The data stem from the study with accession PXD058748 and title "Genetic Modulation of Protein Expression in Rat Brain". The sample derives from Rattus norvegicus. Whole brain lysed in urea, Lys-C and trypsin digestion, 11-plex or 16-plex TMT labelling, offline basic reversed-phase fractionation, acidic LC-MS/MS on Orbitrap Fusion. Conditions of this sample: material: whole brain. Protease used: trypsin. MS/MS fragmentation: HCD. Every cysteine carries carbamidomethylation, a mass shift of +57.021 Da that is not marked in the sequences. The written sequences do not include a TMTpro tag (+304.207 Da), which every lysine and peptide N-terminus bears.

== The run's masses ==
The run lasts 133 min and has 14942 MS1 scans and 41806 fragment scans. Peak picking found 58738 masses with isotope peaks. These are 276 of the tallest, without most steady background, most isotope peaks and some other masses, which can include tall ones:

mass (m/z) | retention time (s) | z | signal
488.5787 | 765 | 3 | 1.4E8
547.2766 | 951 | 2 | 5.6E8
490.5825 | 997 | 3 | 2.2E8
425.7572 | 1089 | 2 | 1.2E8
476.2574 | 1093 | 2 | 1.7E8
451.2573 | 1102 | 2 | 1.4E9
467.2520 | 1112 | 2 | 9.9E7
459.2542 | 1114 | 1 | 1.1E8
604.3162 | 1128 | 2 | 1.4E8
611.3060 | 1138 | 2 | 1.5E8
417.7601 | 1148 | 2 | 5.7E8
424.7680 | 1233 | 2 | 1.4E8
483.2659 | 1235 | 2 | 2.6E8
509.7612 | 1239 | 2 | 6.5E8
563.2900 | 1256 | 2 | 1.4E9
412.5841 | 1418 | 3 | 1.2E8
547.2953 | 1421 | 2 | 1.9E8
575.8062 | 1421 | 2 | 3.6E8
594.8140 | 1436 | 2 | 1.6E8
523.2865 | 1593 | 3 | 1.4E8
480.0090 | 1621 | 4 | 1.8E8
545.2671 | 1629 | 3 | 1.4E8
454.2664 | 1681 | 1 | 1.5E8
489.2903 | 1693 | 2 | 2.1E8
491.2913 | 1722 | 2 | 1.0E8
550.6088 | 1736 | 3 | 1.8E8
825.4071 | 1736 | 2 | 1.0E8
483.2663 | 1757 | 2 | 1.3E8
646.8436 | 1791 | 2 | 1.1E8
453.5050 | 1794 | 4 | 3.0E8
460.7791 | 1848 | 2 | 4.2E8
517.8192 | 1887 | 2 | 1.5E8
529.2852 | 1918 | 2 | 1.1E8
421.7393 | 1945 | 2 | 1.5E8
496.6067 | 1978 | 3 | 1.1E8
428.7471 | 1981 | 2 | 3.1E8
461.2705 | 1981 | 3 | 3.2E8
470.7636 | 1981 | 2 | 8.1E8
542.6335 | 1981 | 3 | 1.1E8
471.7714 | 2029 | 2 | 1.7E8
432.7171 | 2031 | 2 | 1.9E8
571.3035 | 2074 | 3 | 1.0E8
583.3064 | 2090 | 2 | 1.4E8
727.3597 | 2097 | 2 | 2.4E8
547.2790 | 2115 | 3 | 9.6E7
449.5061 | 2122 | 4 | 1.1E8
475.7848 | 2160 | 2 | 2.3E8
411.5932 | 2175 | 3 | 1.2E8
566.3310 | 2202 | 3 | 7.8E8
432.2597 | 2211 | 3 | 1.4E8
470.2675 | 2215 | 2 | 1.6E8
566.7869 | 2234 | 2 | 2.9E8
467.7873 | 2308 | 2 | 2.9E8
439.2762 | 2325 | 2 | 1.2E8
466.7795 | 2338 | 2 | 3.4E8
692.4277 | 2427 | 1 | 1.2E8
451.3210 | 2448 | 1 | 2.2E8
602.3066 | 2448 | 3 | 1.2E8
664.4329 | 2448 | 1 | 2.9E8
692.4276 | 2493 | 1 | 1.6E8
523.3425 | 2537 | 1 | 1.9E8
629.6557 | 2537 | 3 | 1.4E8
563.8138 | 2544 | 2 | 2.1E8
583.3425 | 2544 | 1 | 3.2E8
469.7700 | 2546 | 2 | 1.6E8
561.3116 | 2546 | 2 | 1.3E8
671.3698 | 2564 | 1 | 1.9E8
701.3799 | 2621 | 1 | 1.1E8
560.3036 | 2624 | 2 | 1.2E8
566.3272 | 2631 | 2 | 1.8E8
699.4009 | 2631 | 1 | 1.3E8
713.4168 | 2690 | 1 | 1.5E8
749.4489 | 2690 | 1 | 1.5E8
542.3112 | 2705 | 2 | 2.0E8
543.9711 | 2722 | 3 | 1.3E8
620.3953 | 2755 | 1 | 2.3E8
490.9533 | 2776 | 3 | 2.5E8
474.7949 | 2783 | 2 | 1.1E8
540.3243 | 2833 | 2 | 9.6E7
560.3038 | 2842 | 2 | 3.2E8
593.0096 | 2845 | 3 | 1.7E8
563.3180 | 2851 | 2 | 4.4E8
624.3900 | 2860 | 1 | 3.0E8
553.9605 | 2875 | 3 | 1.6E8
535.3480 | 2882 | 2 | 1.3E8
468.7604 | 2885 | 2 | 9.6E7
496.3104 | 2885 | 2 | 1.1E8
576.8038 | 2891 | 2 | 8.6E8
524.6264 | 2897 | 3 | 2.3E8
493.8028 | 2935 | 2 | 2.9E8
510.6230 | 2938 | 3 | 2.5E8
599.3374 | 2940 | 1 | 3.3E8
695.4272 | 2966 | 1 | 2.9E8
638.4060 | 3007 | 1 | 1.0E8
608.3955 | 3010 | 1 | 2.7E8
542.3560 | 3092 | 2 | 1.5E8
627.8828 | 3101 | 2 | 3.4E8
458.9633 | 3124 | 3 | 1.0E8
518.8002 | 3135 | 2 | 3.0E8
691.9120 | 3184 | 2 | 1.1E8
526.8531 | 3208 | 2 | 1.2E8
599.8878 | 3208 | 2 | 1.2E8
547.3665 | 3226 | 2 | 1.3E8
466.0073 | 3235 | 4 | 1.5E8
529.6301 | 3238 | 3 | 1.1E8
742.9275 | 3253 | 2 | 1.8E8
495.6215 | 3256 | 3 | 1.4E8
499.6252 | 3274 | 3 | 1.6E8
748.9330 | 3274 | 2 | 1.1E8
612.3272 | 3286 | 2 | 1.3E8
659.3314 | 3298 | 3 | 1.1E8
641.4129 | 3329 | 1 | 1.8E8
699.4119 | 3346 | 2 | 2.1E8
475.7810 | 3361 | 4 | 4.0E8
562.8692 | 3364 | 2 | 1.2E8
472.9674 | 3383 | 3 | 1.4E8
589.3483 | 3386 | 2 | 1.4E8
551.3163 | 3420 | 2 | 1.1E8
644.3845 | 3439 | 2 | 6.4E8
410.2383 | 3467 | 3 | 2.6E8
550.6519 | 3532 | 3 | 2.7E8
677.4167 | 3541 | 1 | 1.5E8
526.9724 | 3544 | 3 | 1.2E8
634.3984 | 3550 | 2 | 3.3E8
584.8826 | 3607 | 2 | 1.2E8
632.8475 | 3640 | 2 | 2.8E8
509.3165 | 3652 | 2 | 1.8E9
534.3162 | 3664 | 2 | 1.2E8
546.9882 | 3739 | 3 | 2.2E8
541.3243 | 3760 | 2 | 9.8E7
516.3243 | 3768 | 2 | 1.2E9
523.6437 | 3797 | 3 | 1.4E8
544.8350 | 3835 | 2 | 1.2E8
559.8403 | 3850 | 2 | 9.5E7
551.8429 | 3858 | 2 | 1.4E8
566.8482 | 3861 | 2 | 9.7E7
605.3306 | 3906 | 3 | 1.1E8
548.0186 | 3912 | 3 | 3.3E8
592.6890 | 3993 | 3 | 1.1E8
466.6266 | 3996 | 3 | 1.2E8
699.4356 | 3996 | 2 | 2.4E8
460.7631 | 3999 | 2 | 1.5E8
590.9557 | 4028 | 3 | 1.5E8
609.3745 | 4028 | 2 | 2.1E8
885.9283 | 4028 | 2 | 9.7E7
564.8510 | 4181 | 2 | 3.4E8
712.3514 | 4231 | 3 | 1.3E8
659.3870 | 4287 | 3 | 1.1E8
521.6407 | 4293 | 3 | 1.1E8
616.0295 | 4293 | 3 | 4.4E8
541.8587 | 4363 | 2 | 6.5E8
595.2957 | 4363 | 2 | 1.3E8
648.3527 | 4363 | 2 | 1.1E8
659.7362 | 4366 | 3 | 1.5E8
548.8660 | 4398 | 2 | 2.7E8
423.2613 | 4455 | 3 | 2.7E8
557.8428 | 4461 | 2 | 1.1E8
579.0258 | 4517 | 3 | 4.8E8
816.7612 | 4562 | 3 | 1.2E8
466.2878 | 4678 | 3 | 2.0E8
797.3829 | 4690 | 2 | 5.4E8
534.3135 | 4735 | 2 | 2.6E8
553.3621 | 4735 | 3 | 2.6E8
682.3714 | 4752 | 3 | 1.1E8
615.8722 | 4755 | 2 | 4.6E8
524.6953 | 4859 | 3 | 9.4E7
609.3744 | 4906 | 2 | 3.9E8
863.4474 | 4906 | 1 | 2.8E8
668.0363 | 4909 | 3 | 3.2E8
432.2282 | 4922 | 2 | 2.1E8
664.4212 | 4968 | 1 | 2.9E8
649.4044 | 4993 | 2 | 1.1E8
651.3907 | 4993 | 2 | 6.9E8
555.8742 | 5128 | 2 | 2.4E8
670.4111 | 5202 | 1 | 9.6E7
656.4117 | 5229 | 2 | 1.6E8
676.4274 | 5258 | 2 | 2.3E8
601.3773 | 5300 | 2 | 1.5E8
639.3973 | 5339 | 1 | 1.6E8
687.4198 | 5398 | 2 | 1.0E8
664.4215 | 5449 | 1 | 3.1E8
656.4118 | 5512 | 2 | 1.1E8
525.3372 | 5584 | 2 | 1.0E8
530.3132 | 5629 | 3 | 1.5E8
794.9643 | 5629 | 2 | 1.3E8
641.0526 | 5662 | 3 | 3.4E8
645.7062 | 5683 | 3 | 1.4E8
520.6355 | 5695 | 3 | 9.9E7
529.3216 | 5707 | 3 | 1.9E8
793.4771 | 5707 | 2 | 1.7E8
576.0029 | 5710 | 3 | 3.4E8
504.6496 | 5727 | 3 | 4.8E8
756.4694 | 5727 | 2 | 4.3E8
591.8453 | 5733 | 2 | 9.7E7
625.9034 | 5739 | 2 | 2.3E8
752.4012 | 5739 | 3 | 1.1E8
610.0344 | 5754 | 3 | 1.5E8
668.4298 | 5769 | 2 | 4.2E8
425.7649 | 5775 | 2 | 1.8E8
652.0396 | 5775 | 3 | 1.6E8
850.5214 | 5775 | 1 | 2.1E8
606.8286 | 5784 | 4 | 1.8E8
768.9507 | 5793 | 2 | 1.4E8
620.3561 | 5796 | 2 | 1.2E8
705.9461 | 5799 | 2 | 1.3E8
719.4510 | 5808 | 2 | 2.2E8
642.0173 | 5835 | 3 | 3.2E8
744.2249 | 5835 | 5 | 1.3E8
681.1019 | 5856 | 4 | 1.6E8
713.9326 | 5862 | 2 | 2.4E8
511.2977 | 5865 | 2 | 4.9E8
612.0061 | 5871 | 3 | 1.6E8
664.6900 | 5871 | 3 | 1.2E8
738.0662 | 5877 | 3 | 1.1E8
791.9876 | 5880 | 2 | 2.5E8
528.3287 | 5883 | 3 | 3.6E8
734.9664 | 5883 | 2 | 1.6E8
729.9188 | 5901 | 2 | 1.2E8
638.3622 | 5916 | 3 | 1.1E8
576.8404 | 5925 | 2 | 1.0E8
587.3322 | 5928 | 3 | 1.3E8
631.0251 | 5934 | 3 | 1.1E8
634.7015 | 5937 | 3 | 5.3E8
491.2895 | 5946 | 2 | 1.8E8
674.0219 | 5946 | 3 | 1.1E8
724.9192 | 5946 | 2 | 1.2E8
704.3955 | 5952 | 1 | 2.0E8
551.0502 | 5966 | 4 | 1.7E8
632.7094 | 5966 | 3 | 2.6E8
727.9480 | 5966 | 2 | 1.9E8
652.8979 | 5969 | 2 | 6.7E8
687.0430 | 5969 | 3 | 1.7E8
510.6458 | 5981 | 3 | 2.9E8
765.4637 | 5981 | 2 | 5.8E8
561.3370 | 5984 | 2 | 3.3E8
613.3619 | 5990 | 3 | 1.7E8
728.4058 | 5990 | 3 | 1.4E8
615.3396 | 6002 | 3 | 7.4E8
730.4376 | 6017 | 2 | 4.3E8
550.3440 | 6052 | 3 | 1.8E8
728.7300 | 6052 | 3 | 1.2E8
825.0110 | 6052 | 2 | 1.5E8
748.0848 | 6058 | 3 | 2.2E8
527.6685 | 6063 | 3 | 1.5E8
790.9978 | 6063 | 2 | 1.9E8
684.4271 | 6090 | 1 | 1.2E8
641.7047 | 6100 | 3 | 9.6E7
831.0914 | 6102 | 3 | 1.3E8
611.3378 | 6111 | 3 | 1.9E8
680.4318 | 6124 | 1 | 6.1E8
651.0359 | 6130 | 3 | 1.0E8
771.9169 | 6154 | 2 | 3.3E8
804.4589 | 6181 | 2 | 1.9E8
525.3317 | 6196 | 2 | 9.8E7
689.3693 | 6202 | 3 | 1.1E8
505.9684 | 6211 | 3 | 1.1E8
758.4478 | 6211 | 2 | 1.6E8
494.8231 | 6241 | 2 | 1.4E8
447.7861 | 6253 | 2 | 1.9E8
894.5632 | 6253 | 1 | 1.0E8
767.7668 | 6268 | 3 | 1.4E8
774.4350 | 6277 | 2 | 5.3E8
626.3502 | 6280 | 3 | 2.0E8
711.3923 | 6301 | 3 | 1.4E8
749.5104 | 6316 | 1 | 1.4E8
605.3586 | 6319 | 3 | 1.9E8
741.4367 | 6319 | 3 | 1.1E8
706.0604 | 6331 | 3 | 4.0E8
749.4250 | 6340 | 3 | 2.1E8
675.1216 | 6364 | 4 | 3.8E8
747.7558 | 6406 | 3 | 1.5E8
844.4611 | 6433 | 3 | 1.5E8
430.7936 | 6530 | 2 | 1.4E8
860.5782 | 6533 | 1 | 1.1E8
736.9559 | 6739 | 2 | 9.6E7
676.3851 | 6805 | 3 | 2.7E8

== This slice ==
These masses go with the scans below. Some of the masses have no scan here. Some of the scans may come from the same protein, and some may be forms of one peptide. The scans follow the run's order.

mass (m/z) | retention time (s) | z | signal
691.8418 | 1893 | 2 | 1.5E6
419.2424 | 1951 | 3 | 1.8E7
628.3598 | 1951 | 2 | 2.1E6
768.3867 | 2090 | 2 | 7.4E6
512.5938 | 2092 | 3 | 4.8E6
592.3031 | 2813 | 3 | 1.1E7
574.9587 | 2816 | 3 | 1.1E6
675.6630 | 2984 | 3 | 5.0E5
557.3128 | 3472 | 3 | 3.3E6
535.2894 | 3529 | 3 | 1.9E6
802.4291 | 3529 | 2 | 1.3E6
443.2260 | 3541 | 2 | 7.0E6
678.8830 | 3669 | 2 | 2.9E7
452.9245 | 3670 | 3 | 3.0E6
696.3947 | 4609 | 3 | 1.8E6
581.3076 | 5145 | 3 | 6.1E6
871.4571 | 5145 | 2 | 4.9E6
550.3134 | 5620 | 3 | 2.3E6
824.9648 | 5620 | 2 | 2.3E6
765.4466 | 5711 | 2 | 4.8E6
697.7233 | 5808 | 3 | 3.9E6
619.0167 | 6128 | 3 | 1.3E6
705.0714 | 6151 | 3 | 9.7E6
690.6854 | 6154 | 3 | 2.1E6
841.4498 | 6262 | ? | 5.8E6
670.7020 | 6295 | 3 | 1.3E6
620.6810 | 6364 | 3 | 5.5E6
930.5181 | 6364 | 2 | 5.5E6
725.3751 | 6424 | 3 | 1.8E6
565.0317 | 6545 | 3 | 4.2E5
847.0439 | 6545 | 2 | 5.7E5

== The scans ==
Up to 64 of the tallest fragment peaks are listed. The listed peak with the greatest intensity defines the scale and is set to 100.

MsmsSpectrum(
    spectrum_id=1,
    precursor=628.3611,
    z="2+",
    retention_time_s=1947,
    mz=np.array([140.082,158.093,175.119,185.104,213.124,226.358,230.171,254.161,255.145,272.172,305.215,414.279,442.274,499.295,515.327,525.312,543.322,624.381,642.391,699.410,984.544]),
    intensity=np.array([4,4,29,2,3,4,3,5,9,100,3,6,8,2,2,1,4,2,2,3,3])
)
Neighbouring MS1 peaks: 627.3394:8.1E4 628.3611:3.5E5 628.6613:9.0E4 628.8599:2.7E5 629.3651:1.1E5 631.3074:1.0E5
Candidate sequences:
- HTVGVADPR	almost certain
Fragment annotation:
  272.172 y(2)
  175.119 y(1)
  255.145 y(2)-NH3
  442.274 b(1)
  414.279 a(1)
  254.161 y(2)-H2O
  543.322 b(2)
  158.093 y(1)-NH3
  699.410 b(4)
  305.215 whole tag
  984.544 b(7)
  642.391 b(3)
  624.381 b(3)-H2O
  515.327 a(2)
  525.312 b(2)-H2O

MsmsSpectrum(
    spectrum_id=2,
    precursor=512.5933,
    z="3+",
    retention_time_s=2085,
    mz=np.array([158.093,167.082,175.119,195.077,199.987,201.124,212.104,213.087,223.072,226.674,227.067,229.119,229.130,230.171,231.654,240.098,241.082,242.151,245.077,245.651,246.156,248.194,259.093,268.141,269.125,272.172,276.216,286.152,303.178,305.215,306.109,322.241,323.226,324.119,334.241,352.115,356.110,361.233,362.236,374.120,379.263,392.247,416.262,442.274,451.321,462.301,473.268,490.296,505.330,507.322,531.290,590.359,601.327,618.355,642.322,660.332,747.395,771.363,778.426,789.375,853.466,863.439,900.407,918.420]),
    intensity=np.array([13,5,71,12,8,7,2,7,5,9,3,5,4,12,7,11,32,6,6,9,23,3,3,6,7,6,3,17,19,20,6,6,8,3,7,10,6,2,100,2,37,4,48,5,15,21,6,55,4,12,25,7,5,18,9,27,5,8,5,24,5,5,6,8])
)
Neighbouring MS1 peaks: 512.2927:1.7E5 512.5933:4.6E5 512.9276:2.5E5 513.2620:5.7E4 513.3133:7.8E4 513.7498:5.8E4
Candidate sequences:
- GQQEEEDLQR	almost certain
Fragment annotation:
  362.236 b(1)
  175.119 y(1)
  490.296 b(2)
  416.262 y(3)
  241.082 int(EE-H2O)
  660.332 y(5)
  531.290 y(4)
  789.375 y(6)
  462.301 a(2)
  305.215 whole tag
  303.178 y(2)
  618.355 b(3)
  286.152 y(2)-NH3
  158.093 y(1)-NH3
  642.322 y(5)-H2O
  918.420 y(7)
  771.363 y(6)-H2O
  201.124 int(DL-CO)
  590.359 a(3)
  334.241 a(1)
  900.407 y(7)-H2O
  473.268 b(2)-NH3
  245.077 int(ED)
  356.110 int(EED-H2O)
  242.151 int(LQ)
  601.327 b(3)-NH3
  747.395 b(4)
  229.119 int(DL)
  259.093 int(EE)
  227.067 int(ED-H2O)
  374.120 int(EED)

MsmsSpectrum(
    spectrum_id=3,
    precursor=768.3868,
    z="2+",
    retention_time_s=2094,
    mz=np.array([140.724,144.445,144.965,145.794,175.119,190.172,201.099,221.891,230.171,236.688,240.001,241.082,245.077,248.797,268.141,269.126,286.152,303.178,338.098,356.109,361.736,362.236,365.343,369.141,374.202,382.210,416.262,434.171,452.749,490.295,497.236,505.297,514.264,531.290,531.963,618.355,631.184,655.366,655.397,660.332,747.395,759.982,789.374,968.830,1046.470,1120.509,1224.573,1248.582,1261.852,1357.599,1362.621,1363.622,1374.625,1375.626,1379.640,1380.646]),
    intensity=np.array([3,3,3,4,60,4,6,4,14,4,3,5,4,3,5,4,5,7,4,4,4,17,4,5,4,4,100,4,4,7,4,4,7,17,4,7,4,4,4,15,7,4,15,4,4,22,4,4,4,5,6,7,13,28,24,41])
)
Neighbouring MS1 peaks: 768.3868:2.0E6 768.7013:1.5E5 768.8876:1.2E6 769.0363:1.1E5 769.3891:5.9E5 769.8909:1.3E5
Same neutral mass as scan 2, at another charge and at about the same time. Shared peaks include scan 2's b(3), b(4), y(1), y(2), y(3), y(4), y(5) and y(6).
Candidate sequences:
- GQQEEEDLQR	almost certain
Fragment annotation:
  416.262 y(3)
  175.119 y(1)
  1120.509 b(7)
  362.236 b(1)
  531.290 y(4)
  660.332 y(5)
  789.374 y(6)
  618.355 b(3)
  303.178 y(2)
  514.264 y(4)-NH3
  747.395 b(4)
  490.295 b(2)
  286.152 y(2)-NH3
  1046.470 y(8)
  245.077 int(ED)

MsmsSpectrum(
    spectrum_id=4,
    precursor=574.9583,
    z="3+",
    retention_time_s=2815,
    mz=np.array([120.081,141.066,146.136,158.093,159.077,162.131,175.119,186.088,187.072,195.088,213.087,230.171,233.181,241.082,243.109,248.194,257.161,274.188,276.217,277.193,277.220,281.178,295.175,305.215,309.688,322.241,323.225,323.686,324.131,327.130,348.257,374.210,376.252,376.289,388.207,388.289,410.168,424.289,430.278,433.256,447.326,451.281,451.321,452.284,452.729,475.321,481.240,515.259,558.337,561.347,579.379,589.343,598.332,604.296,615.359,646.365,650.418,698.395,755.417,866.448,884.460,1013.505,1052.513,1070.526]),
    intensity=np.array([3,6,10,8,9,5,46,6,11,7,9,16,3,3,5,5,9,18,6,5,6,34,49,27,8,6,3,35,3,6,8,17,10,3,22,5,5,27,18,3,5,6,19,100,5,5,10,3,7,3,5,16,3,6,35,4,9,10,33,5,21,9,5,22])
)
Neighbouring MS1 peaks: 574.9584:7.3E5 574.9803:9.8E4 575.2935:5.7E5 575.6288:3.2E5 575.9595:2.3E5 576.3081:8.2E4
Candidate sequences:
- FHGEEGM(ox)GQGVVR	almost certain
Fragment annotation:
  452.284 b(1)
  295.175 b(2)²⁺
  175.119 y(1)
  615.359 y(6)
  323.686 b(3)²⁺
  755.417 y(8)-CH4SO
  305.215 whole tag
  424.289 a(1)
  1070.526 y(11)-CH4SO
  388.207 b(4)²⁺
  884.460 y(9)-CH4SO
  274.188 y(2)
  430.278 y(4)
  589.343 b(2)
  187.072 int(GE)
  698.395 y(7)-CH4SO
  481.240 b(6)²⁺
  257.161 y(2)-NH3
  1013.505 y(10)-CH4SO
  159.077 int(GE-CO)
  158.093 y(1)-NH3
  558.337 y(5)
  195.088 int(HG)
  186.088 int(GQ)
  452.729 b(5)²⁺
  243.109 int(GQG)
  646.365 b(3)
  324.131 int(HGE)
  598.332 y(6)-NH3
  120.081 immonium F
  561.347 a(2)

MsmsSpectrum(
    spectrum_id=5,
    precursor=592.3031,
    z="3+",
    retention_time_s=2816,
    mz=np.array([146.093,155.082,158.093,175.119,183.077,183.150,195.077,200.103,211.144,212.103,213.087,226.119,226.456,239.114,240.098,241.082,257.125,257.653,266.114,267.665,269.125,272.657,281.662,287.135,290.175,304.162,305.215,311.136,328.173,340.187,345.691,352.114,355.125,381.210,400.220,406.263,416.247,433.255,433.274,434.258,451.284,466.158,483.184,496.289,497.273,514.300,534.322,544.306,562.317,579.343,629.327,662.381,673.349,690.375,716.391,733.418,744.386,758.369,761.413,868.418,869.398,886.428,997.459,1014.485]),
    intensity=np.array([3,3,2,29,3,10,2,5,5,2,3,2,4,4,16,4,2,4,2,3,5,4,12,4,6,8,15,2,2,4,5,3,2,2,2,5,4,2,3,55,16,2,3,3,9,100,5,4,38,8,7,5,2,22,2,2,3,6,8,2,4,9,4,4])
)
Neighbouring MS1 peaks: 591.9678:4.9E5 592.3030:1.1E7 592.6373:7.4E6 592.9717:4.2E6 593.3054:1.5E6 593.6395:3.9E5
Candidate sequences:
- EQQAQQEDPIER	almost certain
Fragment annotation:
  514.300 y(4)
  434.258 b(1)
  562.317 b(2)
  175.119 y(1)
  690.375 b(3)
  305.215 whole tag
  183.150 int(PI-CO)
  497.273 y(4)-NH3
  886.428 y(7)
  761.413 b(4)
  304.162 y(2)
  629.327 y(5)
  758.369 y(6)
  662.381 a(3)
  534.322 a(2)
  200.103 int(QA)
  406.263 a(1)
  211.144 int(PI)
  997.459 y(8)-NH3
  287.135 y(2)-NH3
  869.398 y(7)-NH3
  257.653 y(4)²⁺
  340.187 int(PIE)
  544.306 b(2)-H2O
  1014.485 y(8)
  496.289 y(4)-H2O
  213.087 int(DP)
  744.386 b(4)-NH3
  257.125 int(QQ)
  868.418 y(7)-H2O
  733.418 a(4)
  158.093 y(1)-NH3
  673.349 b(3)-NH3
  400.220 y(3)-NH3

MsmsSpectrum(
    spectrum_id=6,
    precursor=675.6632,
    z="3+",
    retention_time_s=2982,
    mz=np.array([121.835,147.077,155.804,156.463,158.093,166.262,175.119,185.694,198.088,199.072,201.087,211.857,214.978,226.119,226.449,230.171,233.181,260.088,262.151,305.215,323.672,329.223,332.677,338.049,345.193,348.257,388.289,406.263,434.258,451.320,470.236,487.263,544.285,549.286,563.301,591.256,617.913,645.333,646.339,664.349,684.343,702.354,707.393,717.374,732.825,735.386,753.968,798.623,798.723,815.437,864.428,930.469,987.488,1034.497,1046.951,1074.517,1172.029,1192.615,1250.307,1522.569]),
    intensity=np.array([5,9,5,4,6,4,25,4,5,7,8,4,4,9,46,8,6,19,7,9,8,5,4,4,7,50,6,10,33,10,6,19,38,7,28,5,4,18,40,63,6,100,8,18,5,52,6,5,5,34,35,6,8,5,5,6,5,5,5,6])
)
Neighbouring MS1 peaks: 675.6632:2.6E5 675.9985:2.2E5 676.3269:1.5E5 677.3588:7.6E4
Candidate sequences:
- EETAESSGDLGTGPQSR	almost certain
Fragment annotation:
  702.354 y(7)
  664.349 b(3)
  735.386 b(4)
  646.339 b(3)-H2O
  544.285 y(5)
  864.428 b(5)
  815.437 y(8)
  434.258 b(1)
  563.301 b(2)
  175.119 y(1)
  487.263 y(4)
  260.088 int(SGD)
  645.333 y(6)
  717.374 b(4)-H2O
  406.263 a(1)
  226.119 int(PQ)
  305.215 whole tag
  987.488 y(10)
  201.087 int(AE)
  707.393 a(4)
  262.151 y(2)
  930.469 y(9)
  684.343 y(7)-H2O
  470.236 y(4)-NH3
  1074.517 y(11)
  158.093 y(1)-NH3

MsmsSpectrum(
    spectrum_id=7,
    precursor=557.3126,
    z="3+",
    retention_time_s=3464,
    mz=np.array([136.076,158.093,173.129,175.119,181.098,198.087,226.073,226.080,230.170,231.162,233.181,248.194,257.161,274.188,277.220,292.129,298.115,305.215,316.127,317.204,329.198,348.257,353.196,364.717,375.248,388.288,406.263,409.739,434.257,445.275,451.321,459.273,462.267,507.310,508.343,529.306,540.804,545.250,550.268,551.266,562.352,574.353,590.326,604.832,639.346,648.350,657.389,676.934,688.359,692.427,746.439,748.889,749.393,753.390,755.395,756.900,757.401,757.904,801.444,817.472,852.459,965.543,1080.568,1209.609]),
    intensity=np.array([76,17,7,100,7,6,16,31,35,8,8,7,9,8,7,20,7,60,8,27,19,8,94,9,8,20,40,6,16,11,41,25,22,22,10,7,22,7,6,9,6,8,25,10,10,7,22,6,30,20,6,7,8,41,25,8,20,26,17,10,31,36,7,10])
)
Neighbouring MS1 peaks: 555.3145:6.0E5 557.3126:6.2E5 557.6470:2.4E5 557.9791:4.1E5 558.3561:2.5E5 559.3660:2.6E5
Candidate sequences:
- REDLVYQSTVR	almost certain
Fragment annotation:
  175.119 y(1)
  353.196 b(3)²⁺
  136.076 immonium Y
  305.215 whole tag
  753.390 y(6)
  965.543 y(8)
  852.459 y(7)
  688.359 b(3)-NH3
  590.326 y(5)
  459.273 b(5)²⁺
  540.804 b(6)²⁺
  462.267 y(4)
  292.129 int(YQ)
  158.093 y(1)-NH3
  801.444 b(4)-NH3
  639.346 b(8)-H2O²⁺
  1209.609 y(10)
  604.832 b(7)²⁺
  257.161 y(2)-NH3
  231.162 b(1)²⁺
  274.188 y(2)
  1080.568 y(9)
  648.350 b(8)²⁺
  409.739 b(4)²⁺

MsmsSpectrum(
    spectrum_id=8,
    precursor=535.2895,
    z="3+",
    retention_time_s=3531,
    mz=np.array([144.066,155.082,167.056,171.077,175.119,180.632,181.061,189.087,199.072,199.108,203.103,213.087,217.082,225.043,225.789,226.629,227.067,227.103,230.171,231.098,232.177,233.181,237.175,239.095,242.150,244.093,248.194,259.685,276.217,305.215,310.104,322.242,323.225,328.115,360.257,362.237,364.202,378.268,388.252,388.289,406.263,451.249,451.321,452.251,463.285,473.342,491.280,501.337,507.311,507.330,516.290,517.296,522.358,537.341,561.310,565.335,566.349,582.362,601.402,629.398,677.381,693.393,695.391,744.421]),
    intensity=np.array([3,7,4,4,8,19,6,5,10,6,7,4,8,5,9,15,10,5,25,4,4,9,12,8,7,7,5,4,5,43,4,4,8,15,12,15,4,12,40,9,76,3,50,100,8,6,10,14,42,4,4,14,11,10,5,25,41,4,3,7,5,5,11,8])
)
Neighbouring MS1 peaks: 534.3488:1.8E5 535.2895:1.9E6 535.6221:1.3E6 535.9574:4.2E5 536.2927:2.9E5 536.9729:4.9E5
Candidate sequences:
- M(ox)LQDTEDK	almost certain
Fragment annotation:
  452.251 b(1)
  451.321 y(1)
  305.215 whole tag
  566.349 y(2)
  565.335 b(2)
  501.337 b(2)-CH4SO
  695.391 y(3)
  537.341 a(2)
  744.421 b(4)-CH4SO
  629.398 b(3)-CH4SO
  693.393 b(3)
  677.381 y(3)-H2O

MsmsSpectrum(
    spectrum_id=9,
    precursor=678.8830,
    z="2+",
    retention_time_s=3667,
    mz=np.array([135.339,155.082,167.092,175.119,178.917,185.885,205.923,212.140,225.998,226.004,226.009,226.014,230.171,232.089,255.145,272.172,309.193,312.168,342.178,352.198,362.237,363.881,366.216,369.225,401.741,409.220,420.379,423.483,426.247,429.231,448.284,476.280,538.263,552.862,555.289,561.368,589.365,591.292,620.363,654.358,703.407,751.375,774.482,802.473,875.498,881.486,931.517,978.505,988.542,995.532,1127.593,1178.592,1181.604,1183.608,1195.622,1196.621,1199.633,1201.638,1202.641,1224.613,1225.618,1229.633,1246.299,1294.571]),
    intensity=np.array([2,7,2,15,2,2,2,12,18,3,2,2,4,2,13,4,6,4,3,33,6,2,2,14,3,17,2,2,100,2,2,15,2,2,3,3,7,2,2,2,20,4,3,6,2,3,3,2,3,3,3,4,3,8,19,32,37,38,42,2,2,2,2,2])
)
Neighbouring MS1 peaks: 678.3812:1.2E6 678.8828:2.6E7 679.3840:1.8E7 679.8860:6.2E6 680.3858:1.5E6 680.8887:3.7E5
Candidate sequences:
- GNINVEGPPR	almost certain
Fragment annotation:
  426.247 y(4)
  352.198 y(3)-NH3
  703.407 b(4)
  409.220 y(4)-NH3
  476.280 b(2)
  175.119 y(1)
  369.225 y(3)
  255.145 y(2)-NH3
  589.365 b(3)
  155.082 int(GP)
  802.473 b(5)
  362.237 b(1)
  272.172 y(2)
  751.375 y(7)-NH3
  931.517 b(6)
  555.289 y(5)
  988.542 b(7)
  881.486 y(8)
  774.482 a(5)
  342.178 int(NIN)
  561.368 a(3)
  995.532 y(9)
  978.505 y(9)-NH3
  538.263 y(5)-NH3
  654.358 y(6)
  448.284 a(2)

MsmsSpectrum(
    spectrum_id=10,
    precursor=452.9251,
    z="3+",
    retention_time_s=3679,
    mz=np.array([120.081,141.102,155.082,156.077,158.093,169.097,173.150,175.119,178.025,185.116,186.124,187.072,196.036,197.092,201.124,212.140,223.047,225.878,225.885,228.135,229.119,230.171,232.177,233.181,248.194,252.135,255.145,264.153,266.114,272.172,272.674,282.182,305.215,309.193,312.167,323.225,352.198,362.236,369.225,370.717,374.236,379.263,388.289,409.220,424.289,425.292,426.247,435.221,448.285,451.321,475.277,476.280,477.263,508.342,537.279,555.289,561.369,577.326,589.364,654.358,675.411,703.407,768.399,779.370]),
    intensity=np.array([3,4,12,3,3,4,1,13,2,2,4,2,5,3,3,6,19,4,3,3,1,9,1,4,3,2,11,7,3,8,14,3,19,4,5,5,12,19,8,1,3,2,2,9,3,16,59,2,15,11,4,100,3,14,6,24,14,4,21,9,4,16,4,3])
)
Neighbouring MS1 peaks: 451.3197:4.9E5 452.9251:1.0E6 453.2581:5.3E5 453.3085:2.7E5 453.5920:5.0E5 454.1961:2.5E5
Same neutral mass as scan 9, at another charge and at about the same time. The peaks in common include that scan's b(3), b(4), y(1), y(2), y(3), y(4), y(5) and y(6).
Candidate sequences:
- GNINVEGPPR	almost certain
Fragment annotation:
  476.280 b(2)
  426.247 y(4)
  555.289 y(5)
  589.364 b(3)
  362.236 b(1)
  305.215 whole tag
  703.407 b(4)
  448.285 a(2)
  561.369 a(3)
  175.119 y(1)
  155.082 int(GP)
  352.198 y(3)-NH3
  255.145 y(2)-NH3
  654.358 y(6)
  409.220 y(4)-NH3
  369.225 y(3)
  272.172 y(2)
  537.279 y(5)-H2O
  675.411 a(4)
  768.399 y(7)
  201.124 int(VE-CO)
  158.093 y(1)-NH3
  228.135 int(NI)
  185.116 y(3)²⁺
  252.135 int(GPP)
  187.072 int(EG)
  229.119 int(VE)

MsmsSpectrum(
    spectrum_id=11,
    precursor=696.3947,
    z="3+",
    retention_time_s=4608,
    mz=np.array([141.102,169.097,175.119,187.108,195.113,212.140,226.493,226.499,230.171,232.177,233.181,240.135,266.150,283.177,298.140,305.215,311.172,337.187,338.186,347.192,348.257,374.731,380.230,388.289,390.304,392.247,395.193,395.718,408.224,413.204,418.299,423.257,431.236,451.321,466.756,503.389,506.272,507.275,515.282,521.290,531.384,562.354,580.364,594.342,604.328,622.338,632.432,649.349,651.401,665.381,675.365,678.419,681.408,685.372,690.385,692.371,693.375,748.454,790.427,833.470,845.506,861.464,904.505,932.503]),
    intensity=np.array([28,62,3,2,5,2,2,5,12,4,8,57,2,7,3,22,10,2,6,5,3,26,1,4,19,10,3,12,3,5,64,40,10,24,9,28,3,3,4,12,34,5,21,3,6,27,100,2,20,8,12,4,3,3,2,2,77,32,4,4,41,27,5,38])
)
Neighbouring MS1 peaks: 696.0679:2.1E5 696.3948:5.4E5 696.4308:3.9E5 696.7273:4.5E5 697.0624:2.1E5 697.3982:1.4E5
Candidate sequences:
- SETAPAAPAAAPPAEK	almost certain
Fragment annotation:
  693.375 b(4)
  169.097 int(AP)
  240.135 int(APA)
  845.506 y(5)
  423.257 y(5)²⁺
  932.503 b(7)
  748.454 y(4)
  141.102 int(AP-CO)
  861.464 b(6)
  622.338 b(3)
  374.731 y(4)²⁺
  451.321 y(1)
  305.215 whole tag
  580.364 y(2)
  651.401 y(3)
  675.365 b(4)-H2O
  521.290 b(2)
  311.172 int(APAA)
  392.247 b(1)
  665.381 a(4)
  604.328 b(3)-H2O
  562.354 y(2)-H2O
  195.113 int(PP)
  904.505 a(7)
  790.427 b(5)
  833.470 a(6)
  395.193 int(PPAE)
  408.224 int(PAAPA)
  594.342 a(3)
  298.140 int(PAE)
  337.187 int(PAAP)
  266.150 int(APP)
  690.385 p-H2O³⁺

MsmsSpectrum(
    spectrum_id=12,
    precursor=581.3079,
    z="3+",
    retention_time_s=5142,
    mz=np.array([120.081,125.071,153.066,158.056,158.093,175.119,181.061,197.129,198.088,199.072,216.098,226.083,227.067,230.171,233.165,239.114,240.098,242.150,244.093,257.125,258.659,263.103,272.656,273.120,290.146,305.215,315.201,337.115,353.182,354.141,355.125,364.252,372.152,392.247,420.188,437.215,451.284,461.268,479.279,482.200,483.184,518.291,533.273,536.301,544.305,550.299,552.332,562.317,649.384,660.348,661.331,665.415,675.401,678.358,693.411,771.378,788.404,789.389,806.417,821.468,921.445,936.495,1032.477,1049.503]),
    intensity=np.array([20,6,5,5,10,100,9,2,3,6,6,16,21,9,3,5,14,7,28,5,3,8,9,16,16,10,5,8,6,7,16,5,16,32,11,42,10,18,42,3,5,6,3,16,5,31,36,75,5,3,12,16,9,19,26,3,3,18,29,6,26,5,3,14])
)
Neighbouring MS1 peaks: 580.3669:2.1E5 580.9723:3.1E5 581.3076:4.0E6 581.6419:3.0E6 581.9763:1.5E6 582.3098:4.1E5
Candidate sequences:
- SSTIQDQQLFDR	almost certain
Fragment annotation:
  175.119 y(1)
  562.317 b(3)-H2O
  479.279 b(2)
  437.215 y(3)
  552.332 a(3)
  392.247 b(1)
  550.299 y(4)
  806.417 y(6)
  244.093 int(QD)
  693.411 b(4)
  921.445 y(7)
  120.081 immonium F
  678.358 y(5)
  461.268 b(2)-H2O
  789.389 y(6)-NH3
  372.152 int(QDQ)
  273.120 y(2)-NH3
  665.415 a(4)
  290.146 y(2)
  1049.503 y(8)
  661.331 y(5)-NH3
  420.188 y(3)-NH3
  158.093 y(1)-NH3
  451.284 a(2)
  305.215 whole tag
  675.401 b(4)-H2O
  263.103 int(FD)
  242.150 int(IQ)
  821.468 b(5)
  216.098 int(QD-CO)
  936.495 b(6)
  257.125 int(QQ)
  364.252 a(1)
  1032.477 y(8)-NH3
  533.273 y(4)-NH3
  660.348 y(5)-H2O
  788.404 y(6)-H2O

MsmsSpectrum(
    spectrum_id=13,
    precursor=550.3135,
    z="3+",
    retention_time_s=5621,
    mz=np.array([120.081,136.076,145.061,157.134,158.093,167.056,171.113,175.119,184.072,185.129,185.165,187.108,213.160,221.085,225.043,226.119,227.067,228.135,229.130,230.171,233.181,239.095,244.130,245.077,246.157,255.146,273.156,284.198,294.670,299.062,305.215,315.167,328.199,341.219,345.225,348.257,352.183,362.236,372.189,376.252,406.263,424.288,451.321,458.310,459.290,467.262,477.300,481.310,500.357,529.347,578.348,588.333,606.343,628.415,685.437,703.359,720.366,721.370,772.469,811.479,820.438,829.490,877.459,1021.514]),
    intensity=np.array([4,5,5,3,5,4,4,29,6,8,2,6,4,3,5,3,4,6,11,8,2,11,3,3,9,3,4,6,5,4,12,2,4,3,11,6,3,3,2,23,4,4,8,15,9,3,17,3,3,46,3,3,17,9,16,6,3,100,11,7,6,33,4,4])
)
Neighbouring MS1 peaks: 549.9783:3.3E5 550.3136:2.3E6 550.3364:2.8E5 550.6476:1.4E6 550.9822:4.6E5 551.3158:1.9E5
Candidate sequences:
- ATEDVGSGVALVAR	almost certain
Fragment annotation:
  721.370 b(4)
  529.347 y(5)
  829.490 y(9)
  175.119 y(1)
  376.252 b(1)
  477.300 b(2)
  606.343 b(3)
  685.437 y(7)
  458.310 y(4)
  305.215 whole tag
  345.225 y(3)
  772.469 y(8)
  229.130 y(2)-NH3
  246.157 y(2)
  459.290 b(2)-H2O
  628.415 y(6)
  185.129 int(AL)
  811.479 y(9)-H2O
  228.135 int(GVA)
  820.438 b(5)
  284.198 int(VAL)
  703.359 b(4)-H2O
  348.257 a(1)
  145.061 int(GS)
  158.093 y(1)-NH3
  328.199 y(3)-NH3
  227.067 int(ED-H2O)
  877.459 b(6)
  213.160 int(LV)
  1021.514 b(8)
  171.113 int(VA)
  244.130 int(VGS)
  341.219 int(GVAL)
  578.348 a(3)
  226.119 int(VGS-H2O)
  157.134 int(AL-CO)
  245.077 int(ED)
  588.333 b(3)-H2O
  185.165 int(LV-CO)
  315.167 int(SGVA)

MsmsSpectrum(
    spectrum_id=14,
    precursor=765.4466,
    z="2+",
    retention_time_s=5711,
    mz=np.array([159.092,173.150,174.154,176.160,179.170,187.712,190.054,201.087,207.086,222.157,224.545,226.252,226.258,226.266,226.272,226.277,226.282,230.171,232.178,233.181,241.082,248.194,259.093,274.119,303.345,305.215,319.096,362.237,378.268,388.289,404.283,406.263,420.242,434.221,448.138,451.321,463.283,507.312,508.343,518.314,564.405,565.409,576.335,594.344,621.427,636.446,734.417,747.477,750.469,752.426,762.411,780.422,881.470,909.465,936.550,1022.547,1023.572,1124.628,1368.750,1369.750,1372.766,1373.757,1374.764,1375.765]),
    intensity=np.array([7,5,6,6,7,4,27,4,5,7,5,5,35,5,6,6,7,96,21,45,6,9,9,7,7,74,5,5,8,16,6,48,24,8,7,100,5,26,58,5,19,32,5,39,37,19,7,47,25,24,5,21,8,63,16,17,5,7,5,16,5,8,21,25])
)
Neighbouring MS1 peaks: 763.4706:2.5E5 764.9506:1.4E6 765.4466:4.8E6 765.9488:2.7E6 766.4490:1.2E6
Candidate sequences:
- TTSWELGK	almost certain
Fragment annotation:
  451.321 y(1)
  305.215 whole tag
  909.465 b(5)
  508.343 y(2)
  406.263 b(1)
  594.344 b(3)
  621.427 y(3)
  507.312 b(2)
  750.469 y(4)
  752.426 a(4)
  780.422 b(4)
  1022.547 b(6)
  936.550 y(5)
  378.268 a(1)
  881.470 a(5)
  1124.628 y(7)
  159.092 immonium W
  576.335 b(3)-H2O
  762.411 b(4)-H2O
  1023.572 y(6)

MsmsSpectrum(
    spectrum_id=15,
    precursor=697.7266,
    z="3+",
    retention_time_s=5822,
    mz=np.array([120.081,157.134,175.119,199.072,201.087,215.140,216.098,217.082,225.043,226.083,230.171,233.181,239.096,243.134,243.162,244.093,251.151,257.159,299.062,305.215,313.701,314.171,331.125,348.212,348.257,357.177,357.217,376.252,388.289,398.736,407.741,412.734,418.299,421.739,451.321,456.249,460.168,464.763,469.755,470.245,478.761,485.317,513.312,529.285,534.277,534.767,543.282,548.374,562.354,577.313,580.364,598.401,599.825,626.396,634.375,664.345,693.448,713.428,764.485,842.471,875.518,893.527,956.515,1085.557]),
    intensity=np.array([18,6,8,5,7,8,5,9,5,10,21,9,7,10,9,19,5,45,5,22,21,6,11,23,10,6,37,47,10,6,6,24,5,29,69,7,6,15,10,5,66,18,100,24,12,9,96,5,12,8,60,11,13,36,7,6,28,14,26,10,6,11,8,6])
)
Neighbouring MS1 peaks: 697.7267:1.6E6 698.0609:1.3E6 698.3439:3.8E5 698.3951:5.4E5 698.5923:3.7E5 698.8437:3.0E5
Candidate sequences:
- AHLSENELEALEK	almost certain
Fragment annotation:
  513.312 b(2)
  543.282 b(7)²⁺
  451.321 y(1)
  478.761 b(6)²⁺
  580.364 y(2)
  376.252 b(1)
  257.159 b(2)²⁺
  357.217 b(4)²⁺
  626.396 b(3)
  421.739 b(5)²⁺
  693.448 y(3)
  764.485 y(4)
  412.734 b(5)-H2O²⁺
  348.212 b(4)-H2O²⁺
  305.215 whole tag
  313.701 b(3)²⁺
  244.093 int(EN)
  485.317 a(2)
  713.428 b(4)
  599.825 b(8)²⁺
  534.277 b(7)-H2O²⁺
  562.354 y(2)-H2O
  598.401 a(3)
  893.527 y(5)
  331.125 int(SEN)
  348.257 a(1)
  469.755 b(6)-H2O²⁺
  243.134 int(EL)
  842.471 b(5)
  226.083 int(EN-H2O)
  217.082 int(SE)
  534.767 b(7)-NH3²⁺
  215.140 int(EL-CO)
  956.515 b(6)
  201.087 int(EA)
  460.168 int(SENE)
  1085.557 b(7)
  875.518 y(5)-H2O
  314.171 int(LEA)
  664.345 b(9)²⁺
  357.177 int(NEL)
  470.245 b(6)-NH3²⁺
  199.072 int(SE-H2O)
  251.151 int(HL)
  216.098 int(EN-CO)

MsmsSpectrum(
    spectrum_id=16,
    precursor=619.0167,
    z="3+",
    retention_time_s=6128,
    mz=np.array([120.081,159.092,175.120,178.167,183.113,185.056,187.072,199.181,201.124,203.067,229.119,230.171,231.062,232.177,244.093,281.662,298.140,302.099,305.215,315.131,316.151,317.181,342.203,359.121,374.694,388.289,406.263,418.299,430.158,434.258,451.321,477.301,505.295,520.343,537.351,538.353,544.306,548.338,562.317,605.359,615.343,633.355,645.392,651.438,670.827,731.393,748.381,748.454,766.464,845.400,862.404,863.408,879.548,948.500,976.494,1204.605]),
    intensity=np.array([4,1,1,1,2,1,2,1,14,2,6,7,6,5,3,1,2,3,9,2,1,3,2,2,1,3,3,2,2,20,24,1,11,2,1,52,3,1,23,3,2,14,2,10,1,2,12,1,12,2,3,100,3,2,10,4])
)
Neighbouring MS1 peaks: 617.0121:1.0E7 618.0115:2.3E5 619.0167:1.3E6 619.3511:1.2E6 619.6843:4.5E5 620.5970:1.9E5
Candidate sequences:
- EAGADDILDISK	almost certain
Fragment annotation:
  863.408 b(6)
  538.353 y(2)
  451.321 y(1)
  562.317 b(3)
  434.258 b(1)
  201.124 int(IS)
  633.355 b(4)
  766.464 y(4)
  748.381 b(5)
  505.295 b(2)
  976.494 b(7)
  651.438 y(3)
  305.215 whole tag
  229.119 int(DI)
  231.062 int(DD)
  1204.605 b(9)
  302.099 int(ADD)
  605.359 a(4)
  406.263 a(1)
  544.306 b(3)-H2O
  879.548 y(5)
  244.093 int(GAD)
  845.400 b(6)-H2O
  187.072 int(AD)
  183.113 int(IS-H2O)
  520.343 y(2)-H2O
  342.203 int(DIL)
  315.131 int(AGAD)
  948.500 a(7)
  298.140 int(DIS-H2O)
  203.067 int(DD-CO)
  359.121 int(GADD)
  615.343 b(4)-H2O
  477.301 a(2)
  316.151 int(DIS)
  748.454 y(4)-H2O

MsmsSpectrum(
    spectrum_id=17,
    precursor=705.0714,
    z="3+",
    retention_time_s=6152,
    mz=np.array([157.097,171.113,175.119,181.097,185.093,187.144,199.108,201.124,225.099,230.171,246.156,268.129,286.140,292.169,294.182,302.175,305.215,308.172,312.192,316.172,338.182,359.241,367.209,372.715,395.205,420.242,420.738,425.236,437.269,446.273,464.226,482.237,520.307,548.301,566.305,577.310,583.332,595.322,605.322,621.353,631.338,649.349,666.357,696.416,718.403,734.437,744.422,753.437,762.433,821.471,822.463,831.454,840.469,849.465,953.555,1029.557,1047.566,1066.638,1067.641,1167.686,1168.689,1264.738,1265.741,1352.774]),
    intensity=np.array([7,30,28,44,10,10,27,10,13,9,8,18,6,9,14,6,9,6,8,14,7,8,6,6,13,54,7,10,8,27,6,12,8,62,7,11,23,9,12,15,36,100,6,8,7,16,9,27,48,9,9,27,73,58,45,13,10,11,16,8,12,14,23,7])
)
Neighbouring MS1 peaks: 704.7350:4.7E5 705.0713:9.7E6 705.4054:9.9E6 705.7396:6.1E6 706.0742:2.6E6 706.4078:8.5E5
Candidate sequences:
- DQTLSPTIISGLHSIAR	almost certain
Fragment annotation:
  649.349 b(3)
  840.469 y(8)
  548.301 b(2)
  849.465 b(5)
  420.242 b(1)
  762.433 b(4)
  953.555 y(9)
  181.097 int(PT-H2O)
  631.338 b(3)-H2O
  171.113 int(GL)
  175.119 y(1)
  753.437 y(7)
  446.273 y(4)
  199.108 int(PT)
  831.454 b(5)-H2O
  583.332 y(5)
  268.129 int(SPT-H2O)
  734.437 a(4)
  621.353 a(3)
  1264.738 y(12)
  294.182 int(PTI-H2O)
  395.205 int(SGLH)
  1029.557 b(7)-H2O
  225.099 int(HS)
  1066.638 y(10)
  1047.566 b(7)
  185.093 int(SP)
  201.124 int(LS)
  821.471 a(5)
  292.169 y(5)²⁺
  744.422 b(4)-H2O
  305.215 whole tag
  822.463 y(8)-H2O
  696.416 y(6)
  246.156 y(2)
  1167.686 y(11)
  359.241 y(3)
  312.192 int(PTI)
  520.307 a(2)
  157.097 int(SP-CO)
  338.182 int(LHS)
  420.738 y(8)²⁺
  566.305 y(5)-NH3
  286.140 int(SPT)
  308.172 int(GLH)

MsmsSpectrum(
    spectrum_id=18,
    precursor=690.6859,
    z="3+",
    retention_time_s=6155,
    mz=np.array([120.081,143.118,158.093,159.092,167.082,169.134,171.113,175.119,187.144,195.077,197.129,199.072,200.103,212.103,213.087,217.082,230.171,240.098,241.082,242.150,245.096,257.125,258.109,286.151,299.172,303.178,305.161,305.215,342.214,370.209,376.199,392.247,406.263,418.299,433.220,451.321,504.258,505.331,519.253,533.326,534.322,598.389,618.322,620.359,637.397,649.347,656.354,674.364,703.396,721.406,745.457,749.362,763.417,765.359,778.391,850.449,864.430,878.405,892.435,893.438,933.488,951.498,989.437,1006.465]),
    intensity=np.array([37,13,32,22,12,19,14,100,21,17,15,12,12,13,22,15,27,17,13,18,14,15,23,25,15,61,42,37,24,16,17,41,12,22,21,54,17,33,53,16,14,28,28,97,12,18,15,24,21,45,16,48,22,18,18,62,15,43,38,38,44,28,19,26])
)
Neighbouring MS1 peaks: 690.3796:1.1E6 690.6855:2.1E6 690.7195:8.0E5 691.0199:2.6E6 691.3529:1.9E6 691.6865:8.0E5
Candidate sequences:
- SLDTETLQEMVSEQR	almost certain
Fragment annotation:
  175.119 y(1)
  620.359 b(3)
  850.449 b(5)
  303.178 y(2)
  519.253 y(4)
  749.362 y(6)
  721.406 b(4)
  933.488 b(6)-H2O
  878.405 y(7)
  392.247 b(1)
  305.215 whole tag
  505.331 b(2)
  158.093 y(1)-NH3
  951.498 b(6)
  618.322 y(5)
  1006.465 y(8)
  286.151 y(2)-NH3
  258.109 int(QE)
  703.396 b(4)-H2O
  989.437 y(8)-NH3
  242.150 int(LQ)
  240.098 int(QE-H2O)
  217.082 int(DT)
  199.072 int(DT-H2O)

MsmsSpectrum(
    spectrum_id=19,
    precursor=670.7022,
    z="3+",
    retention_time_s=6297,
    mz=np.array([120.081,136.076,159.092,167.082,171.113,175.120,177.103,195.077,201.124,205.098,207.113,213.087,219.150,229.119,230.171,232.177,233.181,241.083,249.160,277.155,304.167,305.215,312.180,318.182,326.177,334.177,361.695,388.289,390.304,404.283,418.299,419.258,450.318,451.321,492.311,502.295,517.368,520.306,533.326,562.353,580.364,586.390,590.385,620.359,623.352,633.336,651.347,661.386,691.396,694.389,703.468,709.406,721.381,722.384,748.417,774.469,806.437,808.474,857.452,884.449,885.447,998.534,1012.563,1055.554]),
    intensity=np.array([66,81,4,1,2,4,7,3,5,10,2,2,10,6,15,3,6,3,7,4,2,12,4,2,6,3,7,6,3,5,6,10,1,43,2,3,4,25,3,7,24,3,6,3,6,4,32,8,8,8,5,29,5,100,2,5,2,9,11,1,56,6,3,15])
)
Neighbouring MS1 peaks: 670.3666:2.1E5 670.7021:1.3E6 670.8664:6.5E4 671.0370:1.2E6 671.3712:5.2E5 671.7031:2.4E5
Candidate sequences:
- NTMAYIGFVEEK	almost certain
Fragment annotation:
  722.384 b(4)
  136.076 immonium Y
  120.081 immonium F
  885.447 b(5)
  451.321 y(1)
  651.347 b(3)
  709.406 y(3)
  520.306 b(2)
  580.364 y(2)
  1055.554 b(7)
  305.215 whole tag
  857.452 a(5)
  205.098 int(GF)
  419.258 b(1)
  808.474 y(4)
  694.389 a(4)
  691.396 y(3)-H2O
  177.103 int(GF-CO)
  562.353 y(2)-H2O
  249.160 int(YI-CO)
  623.352 a(3)
  998.534 b(6)
  229.119 int(VE)
  201.124 int(VE-CO)
  633.336 b(3)-H2O
  277.155 int(YI)
  1012.563 y(6)
  334.177 int(YIG)
  502.295 b(2)-H2O
  492.311 a(2)
  304.167 int(GFV)
  171.113 int(IG)
  318.182 int(IGF)

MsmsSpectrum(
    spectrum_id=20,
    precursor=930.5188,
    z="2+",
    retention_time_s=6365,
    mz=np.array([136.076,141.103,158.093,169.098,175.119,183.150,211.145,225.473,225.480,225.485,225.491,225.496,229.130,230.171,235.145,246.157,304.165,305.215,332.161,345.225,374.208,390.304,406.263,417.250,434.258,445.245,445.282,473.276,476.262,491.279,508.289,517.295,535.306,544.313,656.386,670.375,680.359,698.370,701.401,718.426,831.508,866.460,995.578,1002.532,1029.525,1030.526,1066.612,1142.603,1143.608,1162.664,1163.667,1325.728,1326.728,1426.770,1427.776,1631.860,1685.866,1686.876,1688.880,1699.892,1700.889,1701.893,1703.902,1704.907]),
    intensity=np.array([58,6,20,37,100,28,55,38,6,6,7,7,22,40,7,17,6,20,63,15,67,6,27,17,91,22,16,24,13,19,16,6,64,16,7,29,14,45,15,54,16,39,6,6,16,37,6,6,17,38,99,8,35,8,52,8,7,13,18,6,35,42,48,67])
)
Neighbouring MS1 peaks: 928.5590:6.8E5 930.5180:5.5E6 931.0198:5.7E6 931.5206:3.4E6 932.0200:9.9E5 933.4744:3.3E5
Candidate sequences:
- ETYPAYLPLYVAR	almost certain
Fragment annotation:
  175.119 y(1)
  434.258 b(1)
  374.208 int(YLP)
  535.306 b(2)
  332.161 int(YPA)
  136.076 immonium Y
  211.145 int(LP)
  718.426 y(6)
  698.370 b(3)
  866.460 b(5)
  1162.664 y(10)
  169.098 int(PA)
  670.375 a(3)
  183.150 int(LP-CO)
  406.263 a(1)
  473.276 int(PLYV)
  229.130 y(2)-NH3
  445.245 int(PAYL)
  305.215 whole tag
  158.093 y(1)-NH3
  246.157 y(2)
  831.508 y(7)
  1029.525 b(6)
  508.289 y(4)
  544.313 int(PLYVA)
  701.401 y(6)-NH3
  345.225 y(3)
  680.359 b(3)-H2O
  1426.770 y(12)
  1325.728 y(11)
  141.103 int(PA-CO)
  517.295 b(2)-H2O
  1142.603 b(7)

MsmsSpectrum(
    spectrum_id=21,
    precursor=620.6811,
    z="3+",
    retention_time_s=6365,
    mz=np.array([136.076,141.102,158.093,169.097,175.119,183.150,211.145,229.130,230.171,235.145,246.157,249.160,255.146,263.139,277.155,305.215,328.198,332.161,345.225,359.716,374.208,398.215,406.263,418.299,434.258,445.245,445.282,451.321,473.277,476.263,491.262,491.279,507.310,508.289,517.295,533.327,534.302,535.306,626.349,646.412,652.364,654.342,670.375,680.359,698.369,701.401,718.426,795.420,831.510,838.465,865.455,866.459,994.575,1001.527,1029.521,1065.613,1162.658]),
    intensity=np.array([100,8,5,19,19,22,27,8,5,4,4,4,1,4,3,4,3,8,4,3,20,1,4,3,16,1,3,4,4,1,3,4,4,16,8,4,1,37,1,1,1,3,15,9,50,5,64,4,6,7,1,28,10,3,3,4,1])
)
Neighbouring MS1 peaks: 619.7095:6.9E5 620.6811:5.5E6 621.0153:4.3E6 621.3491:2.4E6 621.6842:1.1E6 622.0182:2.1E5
Same neutral mass as scan 20, at another charge and at about the same time. Recurring here: that scan's b(6), y(1), y(2), y(3), y(4), y(6), y(7) and y(10).
Candidate sequences:
- ETYPAYLPLYVAR	almost certain
Fragment annotation:
  136.076 immonium Y
  718.426 y(6)
  698.369 b(3)
  535.306 b(2)
  866.459 b(5)
  211.145 int(LP)
  183.150 int(LP-CO)
  374.208 int(YLP)
  169.097 int(PA)
  175.119 y(1)
  508.289 y(4)
  434.258 b(1)
  670.375 a(3)
  994.575 y(8)
  680.359 b(3)-H2O
  332.161 int(YPA)
  229.130 y(2)-NH3
  141.102 int(PA-CO)
  517.295 b(2)-H2O
  838.465 a(5)
  831.510 y(7)
  158.093 y(1)-NH3
  701.401 y(6)-NH3
  345.225 y(3)
  1065.613 y(9)
  473.277 int(PLYV)
  305.215 whole tag
  795.420 b(4)
  406.263 a(1)
  246.157 y(2)
  235.145 int(YV-CO)
  507.310 a(2)
  249.160 int(YL-CO)
  263.139 int(YV)
  1029.521 b(6)
  277.155 int(YL)
  1001.527 a(6)
  328.198 y(3)-NH3
  359.716 y(6)²⁺
  491.262 y(4)-NH3
  476.263 y(12)³⁺
  445.245 int(PAYL)
  1162.658 y(10)

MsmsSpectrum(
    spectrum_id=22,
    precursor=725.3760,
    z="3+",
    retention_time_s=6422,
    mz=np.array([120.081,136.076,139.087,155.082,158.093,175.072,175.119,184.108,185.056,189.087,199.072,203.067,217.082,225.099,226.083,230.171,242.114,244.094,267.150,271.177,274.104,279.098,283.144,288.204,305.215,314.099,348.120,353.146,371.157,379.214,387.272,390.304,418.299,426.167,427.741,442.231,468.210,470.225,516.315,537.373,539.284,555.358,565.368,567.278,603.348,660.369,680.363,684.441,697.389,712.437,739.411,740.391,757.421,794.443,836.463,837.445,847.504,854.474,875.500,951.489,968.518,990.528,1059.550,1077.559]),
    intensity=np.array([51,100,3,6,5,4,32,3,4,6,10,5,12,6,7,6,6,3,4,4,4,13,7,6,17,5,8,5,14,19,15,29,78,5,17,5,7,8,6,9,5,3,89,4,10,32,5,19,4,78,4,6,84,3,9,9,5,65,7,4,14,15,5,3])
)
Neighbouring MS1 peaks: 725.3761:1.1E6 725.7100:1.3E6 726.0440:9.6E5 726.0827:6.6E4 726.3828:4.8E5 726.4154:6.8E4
Candidate sequences:
- IFFYDSENPPGSEVLR	almost certain
Fragment annotation:
  136.076 immonium Y
  565.368 b(2)
  757.421 y(7)
  418.299 b(1)
  712.437 b(3)
  854.474 y(8)
  120.081 immonium F
  660.369 y(6)
  175.119 y(1)
  390.304 a(1)
  684.441 a(3)
  379.214 y(7)²⁺
  305.215 whole tag
  427.741 y(8)²⁺
  990.528 b(5)
  387.272 y(3)
  968.518 y(9)
  371.157 int(PGSE)
  279.098 int(YD)
  217.082 int(SE)
  603.348 y(5)
  199.072 int(SE-H2O)
  836.463 y(8)-H2O
  837.445 y(8)-NH3
  537.373 a(2)
  470.225 int(PGSEV)
  875.500 b(4)
  468.210 int(PPGSE)
  226.083 int(EN-H2O)
  516.315 y(4)
  189.087 int(SE-CO)
  155.082 int(PG)
  242.114 int(PGS)
  288.204 y(2)
  740.391 y(7)-NH3
  847.504 a(4)
  1059.550 b(6)-H2O
  158.093 y(1)-NH3
  426.167 int(FYD)
  203.067 int(DS)
  185.056 int(DS-H2O)
  271.177 y(2)-NH3
  274.104 int(GSE)
  567.278 int(PPGSEV)
  739.411 y(7)-H2O
  951.489 y(9)-NH3
  175.072 int(DS-CO)
  1077.559 b(6)
  244.094 int(EN)

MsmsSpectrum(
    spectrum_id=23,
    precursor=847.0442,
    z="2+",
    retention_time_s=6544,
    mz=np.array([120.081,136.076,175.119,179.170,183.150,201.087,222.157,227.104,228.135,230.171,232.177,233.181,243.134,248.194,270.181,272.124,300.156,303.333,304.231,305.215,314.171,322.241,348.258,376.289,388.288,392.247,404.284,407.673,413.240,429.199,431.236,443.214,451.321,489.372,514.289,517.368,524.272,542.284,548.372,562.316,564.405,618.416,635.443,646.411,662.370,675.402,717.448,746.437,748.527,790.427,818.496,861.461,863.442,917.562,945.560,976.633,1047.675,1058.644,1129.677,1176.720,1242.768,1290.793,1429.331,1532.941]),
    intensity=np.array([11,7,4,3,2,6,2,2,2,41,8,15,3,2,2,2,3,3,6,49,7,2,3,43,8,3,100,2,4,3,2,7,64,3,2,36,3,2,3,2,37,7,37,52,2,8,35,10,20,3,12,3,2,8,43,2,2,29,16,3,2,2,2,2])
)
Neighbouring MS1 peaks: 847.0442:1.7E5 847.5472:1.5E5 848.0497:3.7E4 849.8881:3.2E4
Candidate sequences:
- VLEAEVLALK	almost certain
Fragment annotation:
  404.284 b(1)
  451.321 y(1)
  646.411 b(3)
  305.215 whole tag
  945.560 b(6)
  376.289 a(1)
  635.443 y(3)
  564.405 y(2)
  517.368 b(2)
  717.448 b(4)
  1058.644 b(7)
  748.527 y(4)
  1129.677 b(8)
  917.562 a(6)
  443.214 int(LEAE)
  314.171 int(LEA)
  618.416 a(3)
  201.087 int(EA)
  413.240 int(AEVL)
  243.134 int(LE)
  300.156 int(AEV)
  429.199 int(EAEV)
  489.372 a(2)
  1176.720 y(8)
  1047.675 y(7)
  976.633 y(6)
  1242.768 b(9)

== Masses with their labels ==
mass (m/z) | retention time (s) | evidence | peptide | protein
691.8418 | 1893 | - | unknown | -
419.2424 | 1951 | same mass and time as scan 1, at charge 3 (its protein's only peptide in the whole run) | HTVGVADPR | Sik3 (rests on one peptide)
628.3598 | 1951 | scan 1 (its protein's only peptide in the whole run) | HTVGVADPR | Sik3 (rests on one peptide)
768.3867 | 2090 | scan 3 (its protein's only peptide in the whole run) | GQQEEEDLQR | Ankrd13d (rests on one peptide)
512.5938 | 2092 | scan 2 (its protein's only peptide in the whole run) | GQQEEEDLQR | Ankrd13d (rests on one peptide)
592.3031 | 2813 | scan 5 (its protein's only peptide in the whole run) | EQQAQQEDPIER | Rabgap1 (rests on one peptide)
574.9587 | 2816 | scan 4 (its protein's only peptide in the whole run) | FHGEEGM(ox)GQGVVR | Hace1 (rests on one peptide)
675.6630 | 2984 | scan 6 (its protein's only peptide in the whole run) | EETAESSGDLGTGPQSR | Slc35f3 (rests on one peptide)
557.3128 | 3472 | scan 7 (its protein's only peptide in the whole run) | REDLVYQSTVR | Igsf21 (rests on one peptide)
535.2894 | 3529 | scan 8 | M(ox)LQDTEDK | Wasf1
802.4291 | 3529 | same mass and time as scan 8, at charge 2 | M(ox)LQDTEDK | Wasf1
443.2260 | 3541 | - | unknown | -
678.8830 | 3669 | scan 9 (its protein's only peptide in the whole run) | GNINVEGPPR | Bsg (rests on one peptide)
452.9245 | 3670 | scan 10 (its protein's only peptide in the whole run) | GNINVEGPPR | Bsg (rests on one peptide)
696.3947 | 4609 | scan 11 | SETAPAAPAAAPPAEK | H1f2
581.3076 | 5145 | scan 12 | SSTIQDQQLFDR | Wasf1
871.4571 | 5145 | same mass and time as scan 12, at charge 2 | SSTIQDQQLFDR | Wasf1
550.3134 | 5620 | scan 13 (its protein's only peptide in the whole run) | ATEDVGSGVALVAR | Amdhd2 (rests on one peptide)
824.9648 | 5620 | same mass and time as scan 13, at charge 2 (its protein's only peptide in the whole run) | ATEDVGSGVALVAR | Amdhd2 (rests on one peptide)
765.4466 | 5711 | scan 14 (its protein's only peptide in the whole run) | TTSWELGK | Aarsd1 (rests on one peptide)
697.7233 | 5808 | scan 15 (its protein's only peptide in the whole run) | AHLSENELEALEK | Rbm10 (rests on one peptide)
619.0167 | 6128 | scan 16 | EAGADDILDISK | Lrsam1
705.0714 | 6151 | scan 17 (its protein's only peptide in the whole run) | DQTLSPTIISGLHSIAR | Sec31a (rests on one peptide)
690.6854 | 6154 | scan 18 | SLDTETLQEMVSEQR | Lrsam1
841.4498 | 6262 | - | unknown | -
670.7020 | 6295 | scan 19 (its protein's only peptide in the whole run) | NTMAYIGFVEEK | Pdlim5 (rests on one peptide)
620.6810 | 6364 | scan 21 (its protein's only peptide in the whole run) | ETYPAYLPLYVAR | Tpp2 (rests on one peptide)
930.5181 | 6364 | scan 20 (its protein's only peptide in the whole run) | ETYPAYLPLYVAR | Tpp2 (rests on one peptide)
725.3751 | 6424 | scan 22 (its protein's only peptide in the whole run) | IFFYDSENPPGSEVLR | Pon1 (rests on one peptide)
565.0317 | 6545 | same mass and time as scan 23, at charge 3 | VLEAEVLALK | Nf2
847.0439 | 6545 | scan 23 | VLEAEVLALK | Nf2

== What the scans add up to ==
- Scans 8 and 12: 2 peptides of Actin-binding protein WASF1 (Wasf1, Q5BJU7). These scans cover residues 103-114 and 165-172 of its 559 residues.
- Scans 16 and 18: 2 peptides of E3 ubiquitin-protein ligase LRSAM1 (Lrsam1, A0A8I6AEY5). These scans cover residues 27-38 and 494-508 of its 727 residues.